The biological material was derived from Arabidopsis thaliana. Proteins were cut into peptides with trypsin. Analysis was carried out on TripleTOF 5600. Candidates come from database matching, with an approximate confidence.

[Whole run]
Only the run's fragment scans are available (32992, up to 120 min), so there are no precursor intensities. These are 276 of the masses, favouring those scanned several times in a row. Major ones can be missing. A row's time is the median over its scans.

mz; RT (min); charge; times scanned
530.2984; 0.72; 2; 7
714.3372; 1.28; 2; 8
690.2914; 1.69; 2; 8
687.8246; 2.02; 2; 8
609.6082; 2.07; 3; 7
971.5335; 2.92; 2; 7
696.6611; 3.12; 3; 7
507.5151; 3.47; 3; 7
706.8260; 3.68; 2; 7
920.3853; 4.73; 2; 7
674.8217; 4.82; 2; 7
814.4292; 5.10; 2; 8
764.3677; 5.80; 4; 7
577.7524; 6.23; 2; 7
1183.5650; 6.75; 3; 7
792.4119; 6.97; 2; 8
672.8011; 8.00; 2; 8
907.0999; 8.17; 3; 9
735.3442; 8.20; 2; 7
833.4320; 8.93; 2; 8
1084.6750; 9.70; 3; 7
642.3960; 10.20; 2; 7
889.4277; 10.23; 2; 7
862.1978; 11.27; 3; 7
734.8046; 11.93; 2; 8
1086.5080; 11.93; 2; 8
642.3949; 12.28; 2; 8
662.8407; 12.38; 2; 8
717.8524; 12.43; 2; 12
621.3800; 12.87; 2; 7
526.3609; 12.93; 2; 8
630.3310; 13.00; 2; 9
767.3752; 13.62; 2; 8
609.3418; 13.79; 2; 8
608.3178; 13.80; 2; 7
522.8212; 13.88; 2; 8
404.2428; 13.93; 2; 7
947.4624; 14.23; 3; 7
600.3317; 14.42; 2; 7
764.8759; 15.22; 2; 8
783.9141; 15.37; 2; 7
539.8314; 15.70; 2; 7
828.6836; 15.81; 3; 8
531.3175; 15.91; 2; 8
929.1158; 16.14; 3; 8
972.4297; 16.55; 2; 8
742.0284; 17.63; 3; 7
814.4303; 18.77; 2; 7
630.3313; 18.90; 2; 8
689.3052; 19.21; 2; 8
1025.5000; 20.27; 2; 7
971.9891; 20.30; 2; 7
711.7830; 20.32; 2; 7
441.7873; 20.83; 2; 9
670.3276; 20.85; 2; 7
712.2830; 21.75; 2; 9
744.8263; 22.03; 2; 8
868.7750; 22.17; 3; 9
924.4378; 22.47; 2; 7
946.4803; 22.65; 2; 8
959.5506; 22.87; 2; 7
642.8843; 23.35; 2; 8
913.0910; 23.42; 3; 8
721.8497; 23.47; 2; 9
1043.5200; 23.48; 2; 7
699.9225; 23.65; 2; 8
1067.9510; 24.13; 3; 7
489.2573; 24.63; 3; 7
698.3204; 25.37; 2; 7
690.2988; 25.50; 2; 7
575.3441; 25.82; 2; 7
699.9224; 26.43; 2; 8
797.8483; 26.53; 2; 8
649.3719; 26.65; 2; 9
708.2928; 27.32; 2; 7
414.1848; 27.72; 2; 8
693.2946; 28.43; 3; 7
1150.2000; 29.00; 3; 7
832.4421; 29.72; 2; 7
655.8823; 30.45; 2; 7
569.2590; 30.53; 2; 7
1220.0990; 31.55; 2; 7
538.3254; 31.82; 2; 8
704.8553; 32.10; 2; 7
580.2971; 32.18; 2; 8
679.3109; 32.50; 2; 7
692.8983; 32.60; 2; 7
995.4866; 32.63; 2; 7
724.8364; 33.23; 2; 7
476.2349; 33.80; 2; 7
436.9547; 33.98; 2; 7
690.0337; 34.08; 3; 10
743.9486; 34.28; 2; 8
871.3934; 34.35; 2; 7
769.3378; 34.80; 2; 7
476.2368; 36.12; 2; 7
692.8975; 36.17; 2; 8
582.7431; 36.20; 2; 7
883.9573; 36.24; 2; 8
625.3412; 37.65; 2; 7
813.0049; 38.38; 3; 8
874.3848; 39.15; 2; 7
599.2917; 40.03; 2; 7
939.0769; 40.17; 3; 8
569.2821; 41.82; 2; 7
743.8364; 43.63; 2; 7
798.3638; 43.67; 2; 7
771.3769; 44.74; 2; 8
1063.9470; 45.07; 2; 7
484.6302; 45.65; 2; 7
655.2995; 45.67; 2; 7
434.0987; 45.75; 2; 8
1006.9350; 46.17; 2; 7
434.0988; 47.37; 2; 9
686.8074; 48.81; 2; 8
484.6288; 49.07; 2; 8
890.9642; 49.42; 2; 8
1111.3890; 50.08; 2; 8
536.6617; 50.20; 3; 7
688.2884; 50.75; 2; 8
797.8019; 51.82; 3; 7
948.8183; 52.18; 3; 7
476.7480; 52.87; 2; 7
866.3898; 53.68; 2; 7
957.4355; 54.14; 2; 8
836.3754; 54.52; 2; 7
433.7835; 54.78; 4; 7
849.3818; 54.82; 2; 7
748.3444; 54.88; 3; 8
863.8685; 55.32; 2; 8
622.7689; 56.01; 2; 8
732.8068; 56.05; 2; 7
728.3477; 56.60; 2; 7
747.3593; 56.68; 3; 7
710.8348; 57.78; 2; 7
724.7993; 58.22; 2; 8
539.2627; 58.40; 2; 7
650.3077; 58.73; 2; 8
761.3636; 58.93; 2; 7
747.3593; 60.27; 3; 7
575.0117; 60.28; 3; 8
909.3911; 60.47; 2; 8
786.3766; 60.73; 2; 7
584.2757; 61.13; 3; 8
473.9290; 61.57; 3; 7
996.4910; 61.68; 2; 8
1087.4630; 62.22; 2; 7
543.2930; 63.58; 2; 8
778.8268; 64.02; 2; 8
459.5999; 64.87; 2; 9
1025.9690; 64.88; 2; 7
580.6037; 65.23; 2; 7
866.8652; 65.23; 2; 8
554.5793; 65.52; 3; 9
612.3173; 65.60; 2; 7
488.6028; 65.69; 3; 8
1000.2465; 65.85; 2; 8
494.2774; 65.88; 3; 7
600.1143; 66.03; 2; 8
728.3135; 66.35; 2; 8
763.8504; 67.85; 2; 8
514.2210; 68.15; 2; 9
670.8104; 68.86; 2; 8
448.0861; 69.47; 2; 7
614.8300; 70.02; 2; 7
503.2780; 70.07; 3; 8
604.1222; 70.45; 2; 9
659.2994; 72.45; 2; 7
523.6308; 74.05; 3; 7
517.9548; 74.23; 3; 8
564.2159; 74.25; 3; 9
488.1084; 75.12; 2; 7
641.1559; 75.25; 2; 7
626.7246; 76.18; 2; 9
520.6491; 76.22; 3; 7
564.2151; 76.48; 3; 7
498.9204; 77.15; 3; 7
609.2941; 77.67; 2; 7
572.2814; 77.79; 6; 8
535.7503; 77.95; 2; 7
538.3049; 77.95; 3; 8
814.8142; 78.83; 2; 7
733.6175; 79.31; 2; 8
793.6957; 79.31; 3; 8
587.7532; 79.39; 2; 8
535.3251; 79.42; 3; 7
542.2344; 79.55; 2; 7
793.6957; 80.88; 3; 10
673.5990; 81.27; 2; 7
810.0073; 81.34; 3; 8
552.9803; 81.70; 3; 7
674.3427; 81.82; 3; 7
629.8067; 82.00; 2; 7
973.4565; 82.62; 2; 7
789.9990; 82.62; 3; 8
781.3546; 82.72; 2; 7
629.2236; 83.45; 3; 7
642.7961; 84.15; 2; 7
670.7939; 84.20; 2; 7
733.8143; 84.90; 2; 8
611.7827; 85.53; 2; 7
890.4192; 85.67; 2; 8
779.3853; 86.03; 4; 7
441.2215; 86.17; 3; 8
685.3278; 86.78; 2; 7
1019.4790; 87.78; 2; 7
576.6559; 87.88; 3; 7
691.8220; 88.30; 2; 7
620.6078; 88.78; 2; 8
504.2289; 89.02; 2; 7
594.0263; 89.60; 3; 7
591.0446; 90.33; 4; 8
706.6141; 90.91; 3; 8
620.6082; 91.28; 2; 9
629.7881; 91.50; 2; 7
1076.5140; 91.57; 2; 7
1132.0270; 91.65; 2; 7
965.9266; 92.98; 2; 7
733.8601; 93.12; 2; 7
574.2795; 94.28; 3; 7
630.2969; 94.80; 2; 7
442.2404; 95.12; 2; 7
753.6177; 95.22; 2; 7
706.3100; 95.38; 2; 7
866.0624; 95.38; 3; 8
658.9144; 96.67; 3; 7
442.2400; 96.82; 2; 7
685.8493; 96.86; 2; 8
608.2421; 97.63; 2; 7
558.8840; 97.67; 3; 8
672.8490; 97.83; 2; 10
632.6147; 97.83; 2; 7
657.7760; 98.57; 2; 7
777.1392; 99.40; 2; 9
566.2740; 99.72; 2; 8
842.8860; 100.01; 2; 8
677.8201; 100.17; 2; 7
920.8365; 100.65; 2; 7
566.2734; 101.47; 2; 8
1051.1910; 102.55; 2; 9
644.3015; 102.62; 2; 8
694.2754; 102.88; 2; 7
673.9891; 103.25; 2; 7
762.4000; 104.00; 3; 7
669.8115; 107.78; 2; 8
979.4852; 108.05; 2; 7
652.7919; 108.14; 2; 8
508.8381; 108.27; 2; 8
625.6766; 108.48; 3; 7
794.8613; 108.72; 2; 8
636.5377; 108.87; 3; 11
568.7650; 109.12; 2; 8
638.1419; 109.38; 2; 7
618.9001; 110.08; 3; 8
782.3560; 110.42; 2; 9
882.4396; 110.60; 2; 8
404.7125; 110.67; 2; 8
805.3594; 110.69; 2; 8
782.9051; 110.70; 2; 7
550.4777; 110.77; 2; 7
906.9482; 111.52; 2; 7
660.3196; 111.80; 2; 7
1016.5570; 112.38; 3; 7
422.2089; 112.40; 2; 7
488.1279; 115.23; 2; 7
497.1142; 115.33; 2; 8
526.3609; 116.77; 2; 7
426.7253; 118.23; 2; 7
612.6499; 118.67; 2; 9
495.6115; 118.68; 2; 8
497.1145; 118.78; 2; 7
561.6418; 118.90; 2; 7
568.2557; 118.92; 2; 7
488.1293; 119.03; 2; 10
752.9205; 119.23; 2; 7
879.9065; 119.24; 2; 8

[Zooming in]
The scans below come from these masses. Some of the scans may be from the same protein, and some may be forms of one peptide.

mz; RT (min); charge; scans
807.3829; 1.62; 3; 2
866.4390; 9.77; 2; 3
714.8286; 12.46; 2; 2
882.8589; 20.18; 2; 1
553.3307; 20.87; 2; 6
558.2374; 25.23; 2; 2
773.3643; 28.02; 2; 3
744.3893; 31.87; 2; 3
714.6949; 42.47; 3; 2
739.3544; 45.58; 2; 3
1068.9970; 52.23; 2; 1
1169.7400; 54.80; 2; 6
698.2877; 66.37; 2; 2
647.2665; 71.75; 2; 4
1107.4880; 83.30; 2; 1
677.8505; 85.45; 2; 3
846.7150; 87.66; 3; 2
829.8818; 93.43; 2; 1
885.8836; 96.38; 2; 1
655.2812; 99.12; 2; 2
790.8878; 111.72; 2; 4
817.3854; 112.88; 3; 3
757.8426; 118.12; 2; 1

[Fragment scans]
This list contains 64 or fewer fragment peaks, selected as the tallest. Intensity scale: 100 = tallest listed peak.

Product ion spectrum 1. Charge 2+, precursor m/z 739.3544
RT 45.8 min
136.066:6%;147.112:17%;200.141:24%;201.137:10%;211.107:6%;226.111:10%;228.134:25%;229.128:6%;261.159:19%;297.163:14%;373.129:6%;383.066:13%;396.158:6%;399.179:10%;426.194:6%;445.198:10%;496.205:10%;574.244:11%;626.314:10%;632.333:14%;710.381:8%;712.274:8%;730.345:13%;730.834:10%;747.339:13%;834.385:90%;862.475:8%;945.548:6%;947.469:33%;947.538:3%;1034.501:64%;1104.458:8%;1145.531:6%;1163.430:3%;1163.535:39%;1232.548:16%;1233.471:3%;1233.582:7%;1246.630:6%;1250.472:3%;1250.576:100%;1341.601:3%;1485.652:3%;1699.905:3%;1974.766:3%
Best candidate: NLSESLSDEELNK [99%]
Protein: Polyadenylate-binding protein 8 (PAB8, Q9FXA2)
Peaks accounted for:
  147.112 y1
  261.159 y2
  632.333 y5
  747.339 y6
  834.385 y7
  947.469 y8
  1034.501 y9
  1163.535 y10
  1250.576 y11
  228.134 b2
  1104.458 b10
  1145.531 y10-18
  1232.548 y11-18
  211.107 b2-17
  426.194 b4-18
  626.314 b6-18
  200.141 a2
  730.345 p-18^2
  730.834 p-17^2

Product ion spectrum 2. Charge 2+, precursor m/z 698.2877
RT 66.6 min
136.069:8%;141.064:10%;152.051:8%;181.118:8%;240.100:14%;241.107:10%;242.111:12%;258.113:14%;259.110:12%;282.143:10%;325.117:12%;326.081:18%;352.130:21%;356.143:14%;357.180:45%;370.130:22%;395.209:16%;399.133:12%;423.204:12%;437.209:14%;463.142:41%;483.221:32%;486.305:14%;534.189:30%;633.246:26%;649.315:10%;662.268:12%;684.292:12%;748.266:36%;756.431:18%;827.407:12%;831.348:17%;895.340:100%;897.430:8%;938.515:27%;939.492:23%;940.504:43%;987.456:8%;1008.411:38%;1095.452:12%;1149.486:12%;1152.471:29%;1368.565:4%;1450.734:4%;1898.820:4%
Best candidate: ENGSLFDVAHM[Oxidation]C[Carbamidomethyl] [99%]
Protein: Aminomethyltransferase, mitochondrial (GDCST, O65396)
Peaks accounted for:
  326.081 y2
  463.142 y3
  534.189 y4
  633.246 y5
  748.266 y6
  895.340 y7
  1008.411 y8
  1095.452 y9
  1152.471 y10
  370.130 b4-18
  483.221 b5-18

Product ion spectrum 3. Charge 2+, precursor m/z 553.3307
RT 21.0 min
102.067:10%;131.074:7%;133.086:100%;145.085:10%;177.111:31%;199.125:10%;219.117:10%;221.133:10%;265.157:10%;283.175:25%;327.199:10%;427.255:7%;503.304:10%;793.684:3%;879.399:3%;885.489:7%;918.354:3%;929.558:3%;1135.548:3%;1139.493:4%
Best candidate: no reliable match

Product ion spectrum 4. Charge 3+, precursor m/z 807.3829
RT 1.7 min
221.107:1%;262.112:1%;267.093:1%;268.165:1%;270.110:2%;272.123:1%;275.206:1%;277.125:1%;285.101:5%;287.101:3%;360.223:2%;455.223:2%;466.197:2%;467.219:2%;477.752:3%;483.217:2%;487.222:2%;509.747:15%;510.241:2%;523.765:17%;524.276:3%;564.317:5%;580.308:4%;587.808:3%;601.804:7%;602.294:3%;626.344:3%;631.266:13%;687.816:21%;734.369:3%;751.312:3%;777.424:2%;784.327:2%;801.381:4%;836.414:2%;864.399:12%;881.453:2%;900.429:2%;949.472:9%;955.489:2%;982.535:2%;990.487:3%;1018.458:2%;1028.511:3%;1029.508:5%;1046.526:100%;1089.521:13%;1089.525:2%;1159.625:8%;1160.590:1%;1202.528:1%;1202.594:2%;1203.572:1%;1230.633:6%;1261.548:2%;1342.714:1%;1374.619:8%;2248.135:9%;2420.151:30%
Best candidate: ITM[Oxidation]QILGSEGLKQT[Phospho]MLGNM[Oxidation]DK [20%]; or ITM[Oxidation]QILGSEGLKQT[Phospho]M[Oxidation]LGNMDK [20%]; or VC[Carbamidomethyl]LDQRDEVRNHAIS[Phospho]MLQR [5%]
Protein: hypothetical protein (AT9943_LOCUS5836, A0A7G2E9V7), if the peptide is right
Fragments explained for the first candidate:
  262.112 y4^2
  1261.548 y10
  631.266 y10^2
  1374.619 y11
  687.816 y11^2
  1046.526 b10
  1159.625 b11
  864.399 b15^2
  949.472 b17^2
  900.429 y16-18^2
  1028.511 b10-18
  1029.508 b10-17
  801.381 p-18^3
  2420.151 p

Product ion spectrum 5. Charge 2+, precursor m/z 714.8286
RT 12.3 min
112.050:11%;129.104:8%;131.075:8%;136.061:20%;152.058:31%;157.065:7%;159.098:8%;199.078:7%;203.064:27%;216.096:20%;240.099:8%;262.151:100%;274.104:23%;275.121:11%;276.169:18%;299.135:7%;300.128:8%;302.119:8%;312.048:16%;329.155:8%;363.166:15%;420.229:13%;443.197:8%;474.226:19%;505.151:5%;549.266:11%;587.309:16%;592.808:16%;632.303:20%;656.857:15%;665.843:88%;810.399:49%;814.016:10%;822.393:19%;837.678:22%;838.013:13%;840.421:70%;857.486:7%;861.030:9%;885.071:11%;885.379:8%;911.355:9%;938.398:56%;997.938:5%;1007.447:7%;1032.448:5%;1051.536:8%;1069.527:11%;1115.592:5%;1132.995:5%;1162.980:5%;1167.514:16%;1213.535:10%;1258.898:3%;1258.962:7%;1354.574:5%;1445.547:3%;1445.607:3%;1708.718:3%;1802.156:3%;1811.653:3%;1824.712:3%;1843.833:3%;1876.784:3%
Best candidate: SQFKPSS[Phospho]LPDSR [70%]; or SQFKPS[Phospho]SLPDSR [25%]
Protein: Serine/threonine-protein kinase ATG1b (ATG1B, F4JBP3)
Fragments explained for the first candidate:
  262.151 y2
  474.226 y4
  587.309 y5
  938.398 y8
  216.096 b2
  363.166 b3
  1167.514 b10
  840.421 y8-98
  1115.592 y10-98
  1069.527 b10-98
  665.843 p-98^2
  276.169 internal-FK

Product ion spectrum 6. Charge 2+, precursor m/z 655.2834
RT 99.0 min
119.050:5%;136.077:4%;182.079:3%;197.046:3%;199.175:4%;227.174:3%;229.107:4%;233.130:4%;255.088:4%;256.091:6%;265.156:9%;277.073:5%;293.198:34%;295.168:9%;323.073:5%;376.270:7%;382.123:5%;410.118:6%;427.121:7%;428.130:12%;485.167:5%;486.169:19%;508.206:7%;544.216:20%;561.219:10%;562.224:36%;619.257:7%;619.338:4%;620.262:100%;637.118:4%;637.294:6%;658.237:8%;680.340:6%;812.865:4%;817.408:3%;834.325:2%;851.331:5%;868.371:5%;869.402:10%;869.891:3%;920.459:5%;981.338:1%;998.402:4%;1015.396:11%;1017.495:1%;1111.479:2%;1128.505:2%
Best candidate: unidentified

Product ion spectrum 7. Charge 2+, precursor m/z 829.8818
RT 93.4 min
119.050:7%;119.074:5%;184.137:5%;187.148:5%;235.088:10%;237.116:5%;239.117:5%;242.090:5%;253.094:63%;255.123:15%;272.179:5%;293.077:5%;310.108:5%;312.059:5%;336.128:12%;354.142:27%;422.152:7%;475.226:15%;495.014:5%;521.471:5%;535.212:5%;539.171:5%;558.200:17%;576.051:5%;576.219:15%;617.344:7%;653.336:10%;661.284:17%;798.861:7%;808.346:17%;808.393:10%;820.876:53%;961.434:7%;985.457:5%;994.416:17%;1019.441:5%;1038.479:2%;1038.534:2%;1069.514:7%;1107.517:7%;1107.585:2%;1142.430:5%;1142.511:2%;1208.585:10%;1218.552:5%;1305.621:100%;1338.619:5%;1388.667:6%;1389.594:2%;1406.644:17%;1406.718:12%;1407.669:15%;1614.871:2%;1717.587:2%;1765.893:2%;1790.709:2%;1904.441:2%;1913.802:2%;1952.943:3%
Best candidate: DHTPTLWFADNGER [99%]
Protein: Eukaryotic translation initiation factor 3 subunit I (TIF3I1, Q38884)
Peaks accounted for:
  475.226 y4
  661.284 y6
  808.346 y7
  1107.517 y9
  1208.585 y10
  1305.621 y11
  1406.644 y12
  253.094 b2
  354.142 b3
  1069.514 b9
  1388.667 y12-18
  336.128 b3-18
  820.876 p-18^2

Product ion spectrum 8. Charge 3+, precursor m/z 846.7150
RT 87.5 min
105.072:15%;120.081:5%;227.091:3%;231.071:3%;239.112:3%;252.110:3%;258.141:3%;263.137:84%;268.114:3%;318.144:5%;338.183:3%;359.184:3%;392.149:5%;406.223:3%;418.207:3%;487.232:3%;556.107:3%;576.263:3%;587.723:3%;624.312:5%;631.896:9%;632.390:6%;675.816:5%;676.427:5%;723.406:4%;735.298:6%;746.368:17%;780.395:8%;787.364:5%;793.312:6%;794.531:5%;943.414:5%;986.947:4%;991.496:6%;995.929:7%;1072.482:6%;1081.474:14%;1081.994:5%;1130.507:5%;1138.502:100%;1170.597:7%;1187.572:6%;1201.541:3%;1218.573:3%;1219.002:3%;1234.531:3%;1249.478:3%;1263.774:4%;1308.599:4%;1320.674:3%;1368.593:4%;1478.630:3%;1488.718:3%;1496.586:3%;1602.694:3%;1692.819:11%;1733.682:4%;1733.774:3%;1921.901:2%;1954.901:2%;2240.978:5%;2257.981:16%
Best candidate: no reliable match

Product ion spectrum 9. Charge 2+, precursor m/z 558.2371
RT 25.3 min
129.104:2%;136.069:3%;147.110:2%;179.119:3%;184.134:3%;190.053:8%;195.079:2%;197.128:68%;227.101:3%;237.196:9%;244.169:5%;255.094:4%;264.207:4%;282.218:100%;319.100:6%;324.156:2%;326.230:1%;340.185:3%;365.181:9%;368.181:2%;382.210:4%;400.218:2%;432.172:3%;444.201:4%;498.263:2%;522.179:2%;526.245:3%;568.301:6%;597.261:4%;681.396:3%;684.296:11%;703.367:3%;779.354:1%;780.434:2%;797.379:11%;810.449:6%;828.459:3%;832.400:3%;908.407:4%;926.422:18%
Best candidate: [Acetyl]-M[Oxidation]ELSVSS[Phospho]PK [75%]; or [Acetyl]-M[Oxidation]ELSVS[Phospho]SPK [20%]
Protein: Zinc finger CCCH domain-containing protein 41 (At3g27700, Q9LVX1)
Fragments explained for the first candidate:
  147.110 y1
  244.169 y2
  597.261 y5
  684.296 y6
  797.379 y7
  926.422 y8
  190.053 b1
  319.100 b2
  432.172 b3
  400.218 y4-98
  828.459 y8-98
  908.407 y8-18
  368.181 b3-64

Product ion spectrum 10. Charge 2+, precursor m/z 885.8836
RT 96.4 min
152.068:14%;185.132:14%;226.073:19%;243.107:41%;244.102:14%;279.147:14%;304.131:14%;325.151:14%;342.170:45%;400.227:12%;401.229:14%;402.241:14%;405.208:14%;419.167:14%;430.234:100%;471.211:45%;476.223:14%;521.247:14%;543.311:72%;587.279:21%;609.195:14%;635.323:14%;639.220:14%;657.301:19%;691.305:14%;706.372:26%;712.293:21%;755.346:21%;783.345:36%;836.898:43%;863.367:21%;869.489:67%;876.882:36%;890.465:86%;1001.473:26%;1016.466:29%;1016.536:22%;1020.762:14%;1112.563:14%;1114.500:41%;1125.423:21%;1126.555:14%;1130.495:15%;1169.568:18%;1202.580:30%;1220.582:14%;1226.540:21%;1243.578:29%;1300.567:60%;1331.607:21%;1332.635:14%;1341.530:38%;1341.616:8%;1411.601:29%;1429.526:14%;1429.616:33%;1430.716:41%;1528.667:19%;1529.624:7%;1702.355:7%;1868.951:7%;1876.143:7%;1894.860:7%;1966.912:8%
Best candidate: NQVEWGS[Phospho]PSYLPGEK [90%]
Protein: WEB family protein At5g55860 (At5g55860, Q9LVQ4)
Peaks accounted for:
  430.234 y4
  543.311 y5
  706.372 y6
  890.465 y8
  1114.500 y10
  1300.567 y11
  1429.616 y12
  1528.667 y13
  243.107 b2
  471.211 b4
  657.301 b5
  1341.530 b11
  1202.580 y11-98
  1331.607 y12-98
  1411.601 y12-18
  1430.716 y13-98
  325.151 b3-17
  783.345 b7-98
  1130.495 b10-98
  1243.578 b11-98
  836.898 p-98^2
  876.882 p-18^2

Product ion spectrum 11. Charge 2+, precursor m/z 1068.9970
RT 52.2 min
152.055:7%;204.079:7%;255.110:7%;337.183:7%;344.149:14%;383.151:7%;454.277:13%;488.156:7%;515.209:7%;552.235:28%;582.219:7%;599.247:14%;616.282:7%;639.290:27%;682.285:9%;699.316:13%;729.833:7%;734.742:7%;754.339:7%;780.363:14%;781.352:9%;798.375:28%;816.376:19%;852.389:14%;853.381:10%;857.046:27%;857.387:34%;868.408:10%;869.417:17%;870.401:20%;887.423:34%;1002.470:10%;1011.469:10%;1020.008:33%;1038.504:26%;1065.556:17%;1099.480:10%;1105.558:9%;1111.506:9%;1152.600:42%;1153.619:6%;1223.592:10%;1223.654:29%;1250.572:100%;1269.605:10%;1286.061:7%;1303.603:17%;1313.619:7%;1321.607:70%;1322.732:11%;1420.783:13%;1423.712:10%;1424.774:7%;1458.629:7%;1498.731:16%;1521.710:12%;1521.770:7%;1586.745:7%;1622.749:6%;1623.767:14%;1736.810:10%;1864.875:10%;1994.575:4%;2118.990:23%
Best candidate: NGTQNTTVAPDGLTQSPS[Phospho]LR [80%]; or NGTQNTTVAPDGLTQS[Phospho]PSLR [15%]
Protein: ABC transporter G family member 11 (ABCG11, Q8RXN0)
Fragments explained for the first candidate:
  639.290 y5
  868.408 y7
  1038.504 y9
  1250.572 y11
  1321.607 y12
  1521.710 y14
  1622.749 y15
  1736.810 y16
  1864.875 y17
  816.376 b8
  887.423 b9
  1099.480 b11
  1269.605 b13
  1498.731 b15
  454.277 y4-98
  1152.600 y11-98
  1223.654 y12-98
  1303.603 y12-18
  1322.732 y13-98
  255.110 b3-18
  599.247 b6-17
  699.316 b7-18
  798.375 b8-18
  869.417 b9-18
  870.401 b9-17
  1020.008 p-98^2

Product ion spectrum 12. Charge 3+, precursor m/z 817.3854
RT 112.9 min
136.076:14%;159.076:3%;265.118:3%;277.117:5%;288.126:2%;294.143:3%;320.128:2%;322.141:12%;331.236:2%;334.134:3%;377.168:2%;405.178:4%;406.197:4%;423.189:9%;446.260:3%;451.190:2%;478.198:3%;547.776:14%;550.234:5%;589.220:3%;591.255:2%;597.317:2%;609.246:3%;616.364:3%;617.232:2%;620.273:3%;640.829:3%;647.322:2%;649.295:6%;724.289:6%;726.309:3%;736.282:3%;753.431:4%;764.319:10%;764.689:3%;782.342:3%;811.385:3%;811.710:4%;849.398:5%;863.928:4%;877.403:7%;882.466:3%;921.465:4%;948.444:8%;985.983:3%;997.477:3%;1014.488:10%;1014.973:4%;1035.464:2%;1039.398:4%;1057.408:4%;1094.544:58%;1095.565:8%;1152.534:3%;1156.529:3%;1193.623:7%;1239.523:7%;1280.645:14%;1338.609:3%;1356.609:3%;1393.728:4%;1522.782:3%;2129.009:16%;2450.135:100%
Best candidate: TGYTGEDGFEISVPDEHAVDLAK [99%]
Protein: Aminomethyltransferase, mitochondrial (GDCST, O65396)
Peaks accounted for:
  331.236 y3
  446.260 y4
  616.364 y6
  753.431 y7
  882.466 y8
  997.477 y9
  1094.544 y10
  547.776 y10^2
  1193.623 y11
  597.317 y11^2
  1280.645 y12
  640.829 y12^2
  1393.728 y13
  1522.782 y14
  863.928 y16^2
  921.465 y17^2
  985.983 y18^2
  1014.488 y19^2
  2129.009 y20
  159.076 b2
  322.141 b3
  423.189 b4
  609.246 b6
  724.289 b7
  1057.408 b10
  1356.609 b13
  1152.534 b22^2
  405.178 b4-18
  1039.398 b10-18
  1239.523 b12-18
  1338.609 b13-18
  294.143 a3
  811.385 p-18^3
  811.710 p-17^3
  2450.135 p
  265.118 internal-YT
  277.117 internal-FE
  320.128 internal-DGF
  649.295 internal-PDEHAV
  136.076 Imm-Y

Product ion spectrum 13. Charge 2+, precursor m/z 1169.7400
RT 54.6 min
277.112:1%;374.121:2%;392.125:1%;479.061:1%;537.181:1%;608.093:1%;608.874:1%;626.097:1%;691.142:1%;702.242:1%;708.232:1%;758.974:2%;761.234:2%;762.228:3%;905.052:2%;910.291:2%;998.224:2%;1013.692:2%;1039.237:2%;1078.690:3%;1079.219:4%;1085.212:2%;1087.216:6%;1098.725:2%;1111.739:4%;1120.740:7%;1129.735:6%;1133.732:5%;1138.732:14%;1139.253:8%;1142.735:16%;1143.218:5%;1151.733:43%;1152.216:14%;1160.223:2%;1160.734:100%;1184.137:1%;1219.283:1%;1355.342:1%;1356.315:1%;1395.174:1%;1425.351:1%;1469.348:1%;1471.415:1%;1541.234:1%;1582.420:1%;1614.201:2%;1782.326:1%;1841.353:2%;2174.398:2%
Best candidate: unknown

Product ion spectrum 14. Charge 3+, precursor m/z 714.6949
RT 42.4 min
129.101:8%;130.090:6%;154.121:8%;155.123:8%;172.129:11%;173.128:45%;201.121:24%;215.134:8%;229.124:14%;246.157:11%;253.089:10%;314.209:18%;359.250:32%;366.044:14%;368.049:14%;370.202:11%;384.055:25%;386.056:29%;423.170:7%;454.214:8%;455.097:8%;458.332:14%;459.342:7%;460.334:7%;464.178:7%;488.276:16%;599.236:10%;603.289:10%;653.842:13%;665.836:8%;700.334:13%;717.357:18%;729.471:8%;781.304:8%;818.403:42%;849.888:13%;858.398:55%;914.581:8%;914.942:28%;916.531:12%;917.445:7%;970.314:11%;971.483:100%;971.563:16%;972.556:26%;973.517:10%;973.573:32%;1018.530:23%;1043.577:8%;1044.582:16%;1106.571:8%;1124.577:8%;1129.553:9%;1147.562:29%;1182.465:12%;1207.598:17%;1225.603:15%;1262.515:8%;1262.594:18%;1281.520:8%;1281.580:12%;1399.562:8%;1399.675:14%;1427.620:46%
Best candidate: TVLISTQHDETVTNDEIAR [99%]
Protein: S-adenosylmethionine synthase 1 (SAM1, P23686) (or a close relative)
Peaks accounted for:
  246.157 y2
  717.357 y6
  818.403 y7
  1018.530 y9
  1147.562 y10
  1262.594 y11
  700.334 y12^2
  858.398 y15^2
  914.942 y16^2
  971.483 y17^2
  201.121 b2
  314.209 b3
  1225.603 b11
  1129.553 y10-18
  849.888 y15-17^2
  1207.598 b11-18
  653.842 b12-18^2
  173.128 a2

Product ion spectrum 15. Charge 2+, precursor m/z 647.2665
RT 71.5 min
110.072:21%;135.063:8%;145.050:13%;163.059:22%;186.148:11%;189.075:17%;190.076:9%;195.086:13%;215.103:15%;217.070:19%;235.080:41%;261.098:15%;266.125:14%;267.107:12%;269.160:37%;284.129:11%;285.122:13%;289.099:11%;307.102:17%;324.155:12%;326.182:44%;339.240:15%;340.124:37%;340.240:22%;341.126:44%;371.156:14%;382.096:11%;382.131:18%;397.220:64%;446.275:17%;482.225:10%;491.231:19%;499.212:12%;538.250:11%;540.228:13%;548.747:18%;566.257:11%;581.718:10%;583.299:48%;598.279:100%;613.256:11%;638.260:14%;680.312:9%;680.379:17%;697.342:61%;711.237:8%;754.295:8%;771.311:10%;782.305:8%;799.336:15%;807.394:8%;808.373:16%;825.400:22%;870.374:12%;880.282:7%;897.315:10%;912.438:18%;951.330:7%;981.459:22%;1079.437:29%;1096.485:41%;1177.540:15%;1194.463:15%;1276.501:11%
Best candidate: VDS[Phospho]SQNWAGHI [98%]
Protein: DUF3700 domain-containing protein (At5g43830, A0A178U6D3)
Peaks accounted for:
  269.160 y2
  326.182 y3
  397.220 y4
  583.299 y5
  697.342 y6
  825.400 y7
  912.438 y8
  1079.437 y9
  540.228 y9^2
  1194.463 y10
  215.103 b2
  382.096 b3
  711.237 b6
  897.315 b7
  581.718 b10^2
  680.312 y6-17
  808.373 y7-17
  981.459 y9-98
  491.231 y9-98^2
  1096.485 y10-98
  548.747 y10-98^2
  284.129 b3-98
  371.156 b4-98
  499.212 b5-98
  613.256 b6-98
  799.336 b7-98
  880.282 b7-17
  870.374 b8-98
  951.330 b8-17
  598.279 p-98^2
  638.260 p-18^2
  195.086 internal-GH
  266.125 internal-AGH
  110.072 Imm-H

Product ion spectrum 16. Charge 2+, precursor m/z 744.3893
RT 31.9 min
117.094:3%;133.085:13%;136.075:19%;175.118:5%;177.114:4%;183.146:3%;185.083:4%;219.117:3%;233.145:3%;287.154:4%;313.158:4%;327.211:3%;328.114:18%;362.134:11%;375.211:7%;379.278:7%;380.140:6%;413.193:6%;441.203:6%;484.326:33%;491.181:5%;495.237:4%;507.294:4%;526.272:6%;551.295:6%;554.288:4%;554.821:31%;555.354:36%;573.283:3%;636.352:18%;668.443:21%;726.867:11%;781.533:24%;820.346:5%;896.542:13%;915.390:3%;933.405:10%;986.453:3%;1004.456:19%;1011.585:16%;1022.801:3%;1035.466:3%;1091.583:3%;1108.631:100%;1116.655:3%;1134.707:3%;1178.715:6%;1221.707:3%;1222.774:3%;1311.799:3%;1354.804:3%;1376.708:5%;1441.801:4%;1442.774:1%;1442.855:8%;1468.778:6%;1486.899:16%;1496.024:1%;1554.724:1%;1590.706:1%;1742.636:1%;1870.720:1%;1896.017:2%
Best candidate: DTYPDDLLAPVLR [99%]
Protein: 3-ketoacyl-CoA thiolase 2, peroxisomal (PED1, Q56WD9)
Peaks accounted for:
  175.118 y1
  484.326 y4
  555.354 y5
  668.443 y6
  781.533 y7
  896.542 y8
  1011.585 y9
  1108.631 y10
  554.821 y10^2
  636.352 y11^2
  380.140 b3
  820.346 b7
  933.405 b8
  1004.456 b9
  362.134 b3-18
  986.453 b9-18
  328.114 internal-PDD
  136.075 Imm-Y

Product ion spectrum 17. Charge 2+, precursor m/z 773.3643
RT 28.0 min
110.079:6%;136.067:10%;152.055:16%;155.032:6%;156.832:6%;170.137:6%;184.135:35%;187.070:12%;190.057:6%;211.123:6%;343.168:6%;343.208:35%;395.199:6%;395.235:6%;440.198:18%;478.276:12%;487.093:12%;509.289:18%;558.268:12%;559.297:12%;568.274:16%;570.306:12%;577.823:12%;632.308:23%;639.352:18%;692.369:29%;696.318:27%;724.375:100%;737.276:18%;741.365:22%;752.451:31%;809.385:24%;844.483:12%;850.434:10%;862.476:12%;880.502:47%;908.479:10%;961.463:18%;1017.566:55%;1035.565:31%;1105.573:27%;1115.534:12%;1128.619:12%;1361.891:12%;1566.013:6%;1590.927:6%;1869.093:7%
Best candidate: [Acetyl]-M[Oxidation]LQHQIVQS[Phospho]PAR [99%]
Protein: Mediator of RNA polymerase II transcription subunit 4 (MED4, Q9LZ00)
Peaks accounted for:
  343.208 y3
  850.434 y7
  1115.534 y9
  558.268 y9^2
  190.057 b1
  696.318 b5
  809.385 b6
  908.479 b7
  639.352 y6-98
  752.451 y7-98
  880.502 y8-98
  961.463 y8-17
  1017.566 y9-98
  509.289 y9-98^2
  724.375 p-98^2
  741.365 p-64^2
  478.276 internal-HQIV

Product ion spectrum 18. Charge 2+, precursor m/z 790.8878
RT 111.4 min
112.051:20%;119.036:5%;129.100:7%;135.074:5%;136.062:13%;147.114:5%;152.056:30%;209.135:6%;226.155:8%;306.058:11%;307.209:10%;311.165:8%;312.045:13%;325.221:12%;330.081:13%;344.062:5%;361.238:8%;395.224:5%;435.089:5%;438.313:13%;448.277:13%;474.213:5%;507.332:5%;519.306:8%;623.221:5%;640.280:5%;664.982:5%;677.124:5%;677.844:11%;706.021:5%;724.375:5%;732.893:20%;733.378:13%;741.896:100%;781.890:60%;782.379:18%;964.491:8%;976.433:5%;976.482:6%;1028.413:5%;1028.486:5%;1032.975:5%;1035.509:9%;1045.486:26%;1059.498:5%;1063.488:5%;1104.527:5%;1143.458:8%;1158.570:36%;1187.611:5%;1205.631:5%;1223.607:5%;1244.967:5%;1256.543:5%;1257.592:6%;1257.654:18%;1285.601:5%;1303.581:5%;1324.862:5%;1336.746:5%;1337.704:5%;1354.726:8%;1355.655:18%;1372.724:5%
Best candidate: KPVLS[Phospho]NNNDASTLK [99%]
Protein: E3 ubiquitin ligase PQT3-like (At5g47430, B9DFV2)
Peaks accounted for:
  147.114 y1
  361.238 y3
  448.277 y4
  519.306 y5
  976.482 y9
  1143.458 y10
  1256.543 y11
  226.155 b2
  325.221 b3
  438.313 b4
  474.213 b8^2
  129.100 y1-18
  1045.486 y10-98
  1158.570 y11-98
  1257.654 y12-98
  677.844 y13-98^2
  307.209 b3-18
  507.332 b5-98
  964.491 b9-98
  1035.509 b10-98
  1223.607 b12-98
  1303.581 b12-18
  741.896 p-98^2
  781.890 p-18^2
  782.379 p-17^2

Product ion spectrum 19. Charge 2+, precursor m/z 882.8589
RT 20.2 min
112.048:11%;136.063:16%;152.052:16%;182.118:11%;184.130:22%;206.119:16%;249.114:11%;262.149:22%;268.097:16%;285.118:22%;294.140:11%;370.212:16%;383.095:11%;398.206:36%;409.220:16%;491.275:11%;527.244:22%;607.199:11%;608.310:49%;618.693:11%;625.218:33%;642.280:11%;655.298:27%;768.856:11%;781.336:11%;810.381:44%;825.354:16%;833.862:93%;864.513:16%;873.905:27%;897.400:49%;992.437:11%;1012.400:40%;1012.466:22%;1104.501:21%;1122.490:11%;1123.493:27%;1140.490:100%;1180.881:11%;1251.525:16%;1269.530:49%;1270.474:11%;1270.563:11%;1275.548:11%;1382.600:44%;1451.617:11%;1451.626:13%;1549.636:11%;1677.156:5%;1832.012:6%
Best candidate: S[Phospho]QSLEQDSSDQAFSR [55%]; or SQS[Phospho]LEQDSSDQAFSR [45%]
Protein: Zinc finger CCCH domain-containing protein 41 (At3g27700, Q9LVX1)
Fragments explained for the first candidate:
  262.149 y2
  409.220 y3
  608.310 y5
  810.381 y7
  897.400 y8
  1140.490 y10
  1269.530 y11
  1382.600 y12
  383.095 b3
  625.218 b5
  1122.490 y10-18
  1251.525 y11-18
  1451.626 y13-18
  285.118 b3-98
  398.206 b4-98
  527.244 b5-98
  607.199 b5-18
  655.298 b6-98
  833.862 p-98^2

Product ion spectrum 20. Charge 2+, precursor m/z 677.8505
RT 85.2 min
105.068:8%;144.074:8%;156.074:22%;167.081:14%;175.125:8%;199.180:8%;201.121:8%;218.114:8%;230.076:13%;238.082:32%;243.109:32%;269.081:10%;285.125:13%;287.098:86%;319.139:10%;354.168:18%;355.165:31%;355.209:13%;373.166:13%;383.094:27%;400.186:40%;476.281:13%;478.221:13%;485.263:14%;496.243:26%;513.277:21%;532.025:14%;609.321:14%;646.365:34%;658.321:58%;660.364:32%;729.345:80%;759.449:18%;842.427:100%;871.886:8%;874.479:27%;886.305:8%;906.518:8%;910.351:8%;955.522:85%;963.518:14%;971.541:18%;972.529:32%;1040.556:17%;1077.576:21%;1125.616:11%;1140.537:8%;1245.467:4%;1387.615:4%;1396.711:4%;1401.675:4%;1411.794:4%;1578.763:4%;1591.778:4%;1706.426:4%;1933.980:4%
Best candidate: DQAVVLATTKT[Phospho]K [65%]; or DQAVVLATT[Phospho]KTK [5%]
Protein: Large ribosomal subunit protein eL28z (RPL28A, O82204), if the peptide is right
Fragments explained for the first candidate:
  658.321 y5
  729.345 y6
  842.427 y7
  1040.556 y9
  513.277 b5
  496.243 b5-17
  609.321 b6-17
  485.263 a5

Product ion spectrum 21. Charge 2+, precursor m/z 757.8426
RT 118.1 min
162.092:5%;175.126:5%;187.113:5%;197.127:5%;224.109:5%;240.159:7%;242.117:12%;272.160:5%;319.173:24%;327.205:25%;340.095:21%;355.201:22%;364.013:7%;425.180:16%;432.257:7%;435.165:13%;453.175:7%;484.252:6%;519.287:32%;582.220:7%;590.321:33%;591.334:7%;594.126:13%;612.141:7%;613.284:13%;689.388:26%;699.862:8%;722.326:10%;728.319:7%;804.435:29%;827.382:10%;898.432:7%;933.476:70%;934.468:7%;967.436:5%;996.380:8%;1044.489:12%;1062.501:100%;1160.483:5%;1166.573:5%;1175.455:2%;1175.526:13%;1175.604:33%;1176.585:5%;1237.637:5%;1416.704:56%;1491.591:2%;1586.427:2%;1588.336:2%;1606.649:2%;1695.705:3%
Best candidate: S[Phospho]ATIEEDVASISGR [90%]; or SAT[Phospho]IEEDVASISGR [5%]
Protein: Guanine nucleotide exchange factor SPIKE 1 (SPK1, Q8SAB7)
Fragments explained for the first candidate:
  319.173 y3
  432.257 y4
  519.287 y5
  590.321 y6
  689.388 y7
  804.435 y8
  933.476 y9
  1062.501 y10
  1175.604 y11
  340.095 b3
  453.175 b4
  582.220 b5
  996.380 b9
  1044.489 y10-18
  242.117 b3-98
  355.201 b4-98
  435.165 b4-18
  613.284 b6-98
  728.319 b7-98
  827.382 b8-98
  898.432 b9-98
  425.180 a4
  272.160 internal-ASI

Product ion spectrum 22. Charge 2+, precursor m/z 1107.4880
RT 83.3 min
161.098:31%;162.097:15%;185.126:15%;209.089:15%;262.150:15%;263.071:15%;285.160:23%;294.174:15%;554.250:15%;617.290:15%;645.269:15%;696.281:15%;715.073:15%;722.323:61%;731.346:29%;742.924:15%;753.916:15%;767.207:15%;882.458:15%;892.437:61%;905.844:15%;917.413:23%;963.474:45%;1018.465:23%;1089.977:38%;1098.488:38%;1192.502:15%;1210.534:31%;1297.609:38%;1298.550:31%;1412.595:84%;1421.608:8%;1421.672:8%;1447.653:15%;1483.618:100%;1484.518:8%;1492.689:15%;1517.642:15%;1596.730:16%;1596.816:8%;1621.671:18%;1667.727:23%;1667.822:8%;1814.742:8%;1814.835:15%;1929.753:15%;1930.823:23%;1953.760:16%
Best candidate: NAVDM[Oxidation]ALADSSC[Carbamidomethyl]AGLETTESR [99%]
Protein: transaldolase (At1g12230, F4IC59)
Peaks accounted for:
  262.150 y2
  722.323 y6
  892.437 y8
  963.474 y9
  1210.534 y11
  1412.595 y13
  1483.618 y14
  1596.730 y15
  1667.727 y16
  285.160 b3
  731.346 b7
  917.413 b9
  1621.671 b16
  1098.488 p-18^2
  185.126 internal-AL
  263.071 internal-DM[Oxidation]

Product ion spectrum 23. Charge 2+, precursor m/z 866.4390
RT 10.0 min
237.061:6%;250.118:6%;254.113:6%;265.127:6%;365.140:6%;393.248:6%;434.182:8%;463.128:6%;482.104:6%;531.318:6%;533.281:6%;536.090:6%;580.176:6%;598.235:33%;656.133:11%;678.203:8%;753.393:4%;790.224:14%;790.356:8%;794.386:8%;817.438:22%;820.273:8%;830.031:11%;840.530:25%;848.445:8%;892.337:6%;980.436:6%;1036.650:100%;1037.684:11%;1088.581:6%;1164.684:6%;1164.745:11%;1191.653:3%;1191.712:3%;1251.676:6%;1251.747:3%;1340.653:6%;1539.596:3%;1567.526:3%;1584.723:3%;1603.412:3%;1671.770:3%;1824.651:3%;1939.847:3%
Best candidate: DS[Phospho]PTSQPVPIVALATR [70%]; or DSPT[Phospho]SQPVPIVALATR [15%]
Protein: Polyadenylate-binding protein 8 (PAB8, Q9FXA2)
Fragments explained for the first candidate:
  531.318 y5
  840.530 y8
  1036.650 y10
  1251.747 y12
  892.337 b8
  463.128 b4-18
  678.203 b6-18
  817.438 p-98^2

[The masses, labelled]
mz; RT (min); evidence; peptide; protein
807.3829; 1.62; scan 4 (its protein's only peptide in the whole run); ITM[Oxidation]QILGSEGLKQT[Phospho]MLGNM[Oxidation]DK (only a guess); hypothetical protein (A0A7G2E9V7), if the peptide is right (rests on one peptide)
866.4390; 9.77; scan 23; DS[Phospho]PTSQPVPIVALATR (site uncertain); PAB8
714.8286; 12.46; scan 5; SQFKPSS[Phospho]LPDSR (site uncertain); ATG1B
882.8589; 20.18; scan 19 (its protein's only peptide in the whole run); S[Phospho]QSLEQDSSDQAFSR (site uncertain); At3g27700 (rests on one peptide)
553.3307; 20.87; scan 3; unassigned; -
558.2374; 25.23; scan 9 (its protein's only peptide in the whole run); [Acetyl]-M[Oxidation]ELSVSS[Phospho]PK (site uncertain); At3g27700 (rests on one peptide)
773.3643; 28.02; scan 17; [Acetyl]-M[Oxidation]LQHQIVQS[Phospho]PAR; MED4
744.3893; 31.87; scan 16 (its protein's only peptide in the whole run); DTYPDDLLAPVLR; PED1 (rests on one peptide)
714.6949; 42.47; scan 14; TVLISTQHDETVTNDEIAR; SAM1 (or a close relative)
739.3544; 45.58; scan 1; NLSESLSDEELNK; PAB8
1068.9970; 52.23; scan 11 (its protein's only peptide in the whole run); NGTQNTTVAPDGLTQSPS[Phospho]LR (site uncertain); ABCG11 (rests on one peptide)
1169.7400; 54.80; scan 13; unassigned; -
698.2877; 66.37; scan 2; ENGSLFDVAHM[Oxidation]C[Carbamidomethyl]; GDCST
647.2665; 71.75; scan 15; VDS[Phospho]SQNWAGHI; DUF3700 domain-containing protein (A0A178U6D3)
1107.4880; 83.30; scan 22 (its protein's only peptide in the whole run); NAVDM[Oxidation]ALADSSC[Carbamidomethyl]AGLETTESR; transaldolase (F4IC59) (rests on one peptide)
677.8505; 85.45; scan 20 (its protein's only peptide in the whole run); DQAVVLATTKT[Phospho]K (uncertain); RPL28A, if the peptide is right (rests on one peptide)
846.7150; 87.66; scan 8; unassigned; -
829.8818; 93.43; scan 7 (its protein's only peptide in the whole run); DHTPTLWFADNGER; TIF3I1 (rests on one peptide)
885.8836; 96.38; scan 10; NQVEWGS[Phospho]PSYLPGEK; At5g55860
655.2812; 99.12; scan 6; unassigned; -
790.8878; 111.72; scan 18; KPVLS[Phospho]NNNDASTLK; At5g47430
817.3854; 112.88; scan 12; TGYTGEDGFEISVPDEHAVDLAK; GDCST
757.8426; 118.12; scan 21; S[Phospho]ATIEEDVASISGR (site uncertain); SPK1

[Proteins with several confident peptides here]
- Scans 1 and 23: 2 peptides of Polyadenylate-binding protein 8 (PAB8, Q9FXA2). These scans cover residues 230-242 and 565-580 of its 671 residues.
- Scans 2 and 12: 2 peptides of Aminomethyltransferase, mitochondrial (GDCST, O65396). These scans cover residues 77-88 and 226-248 of its 408 residues.
- Scans 9 and 19: 2 peptides of Zinc finger CCCH domain-containing protein 41 (At3g27700, Q9LVX1). These scans cover residues 1-9 and 48-62 of its 908 residues.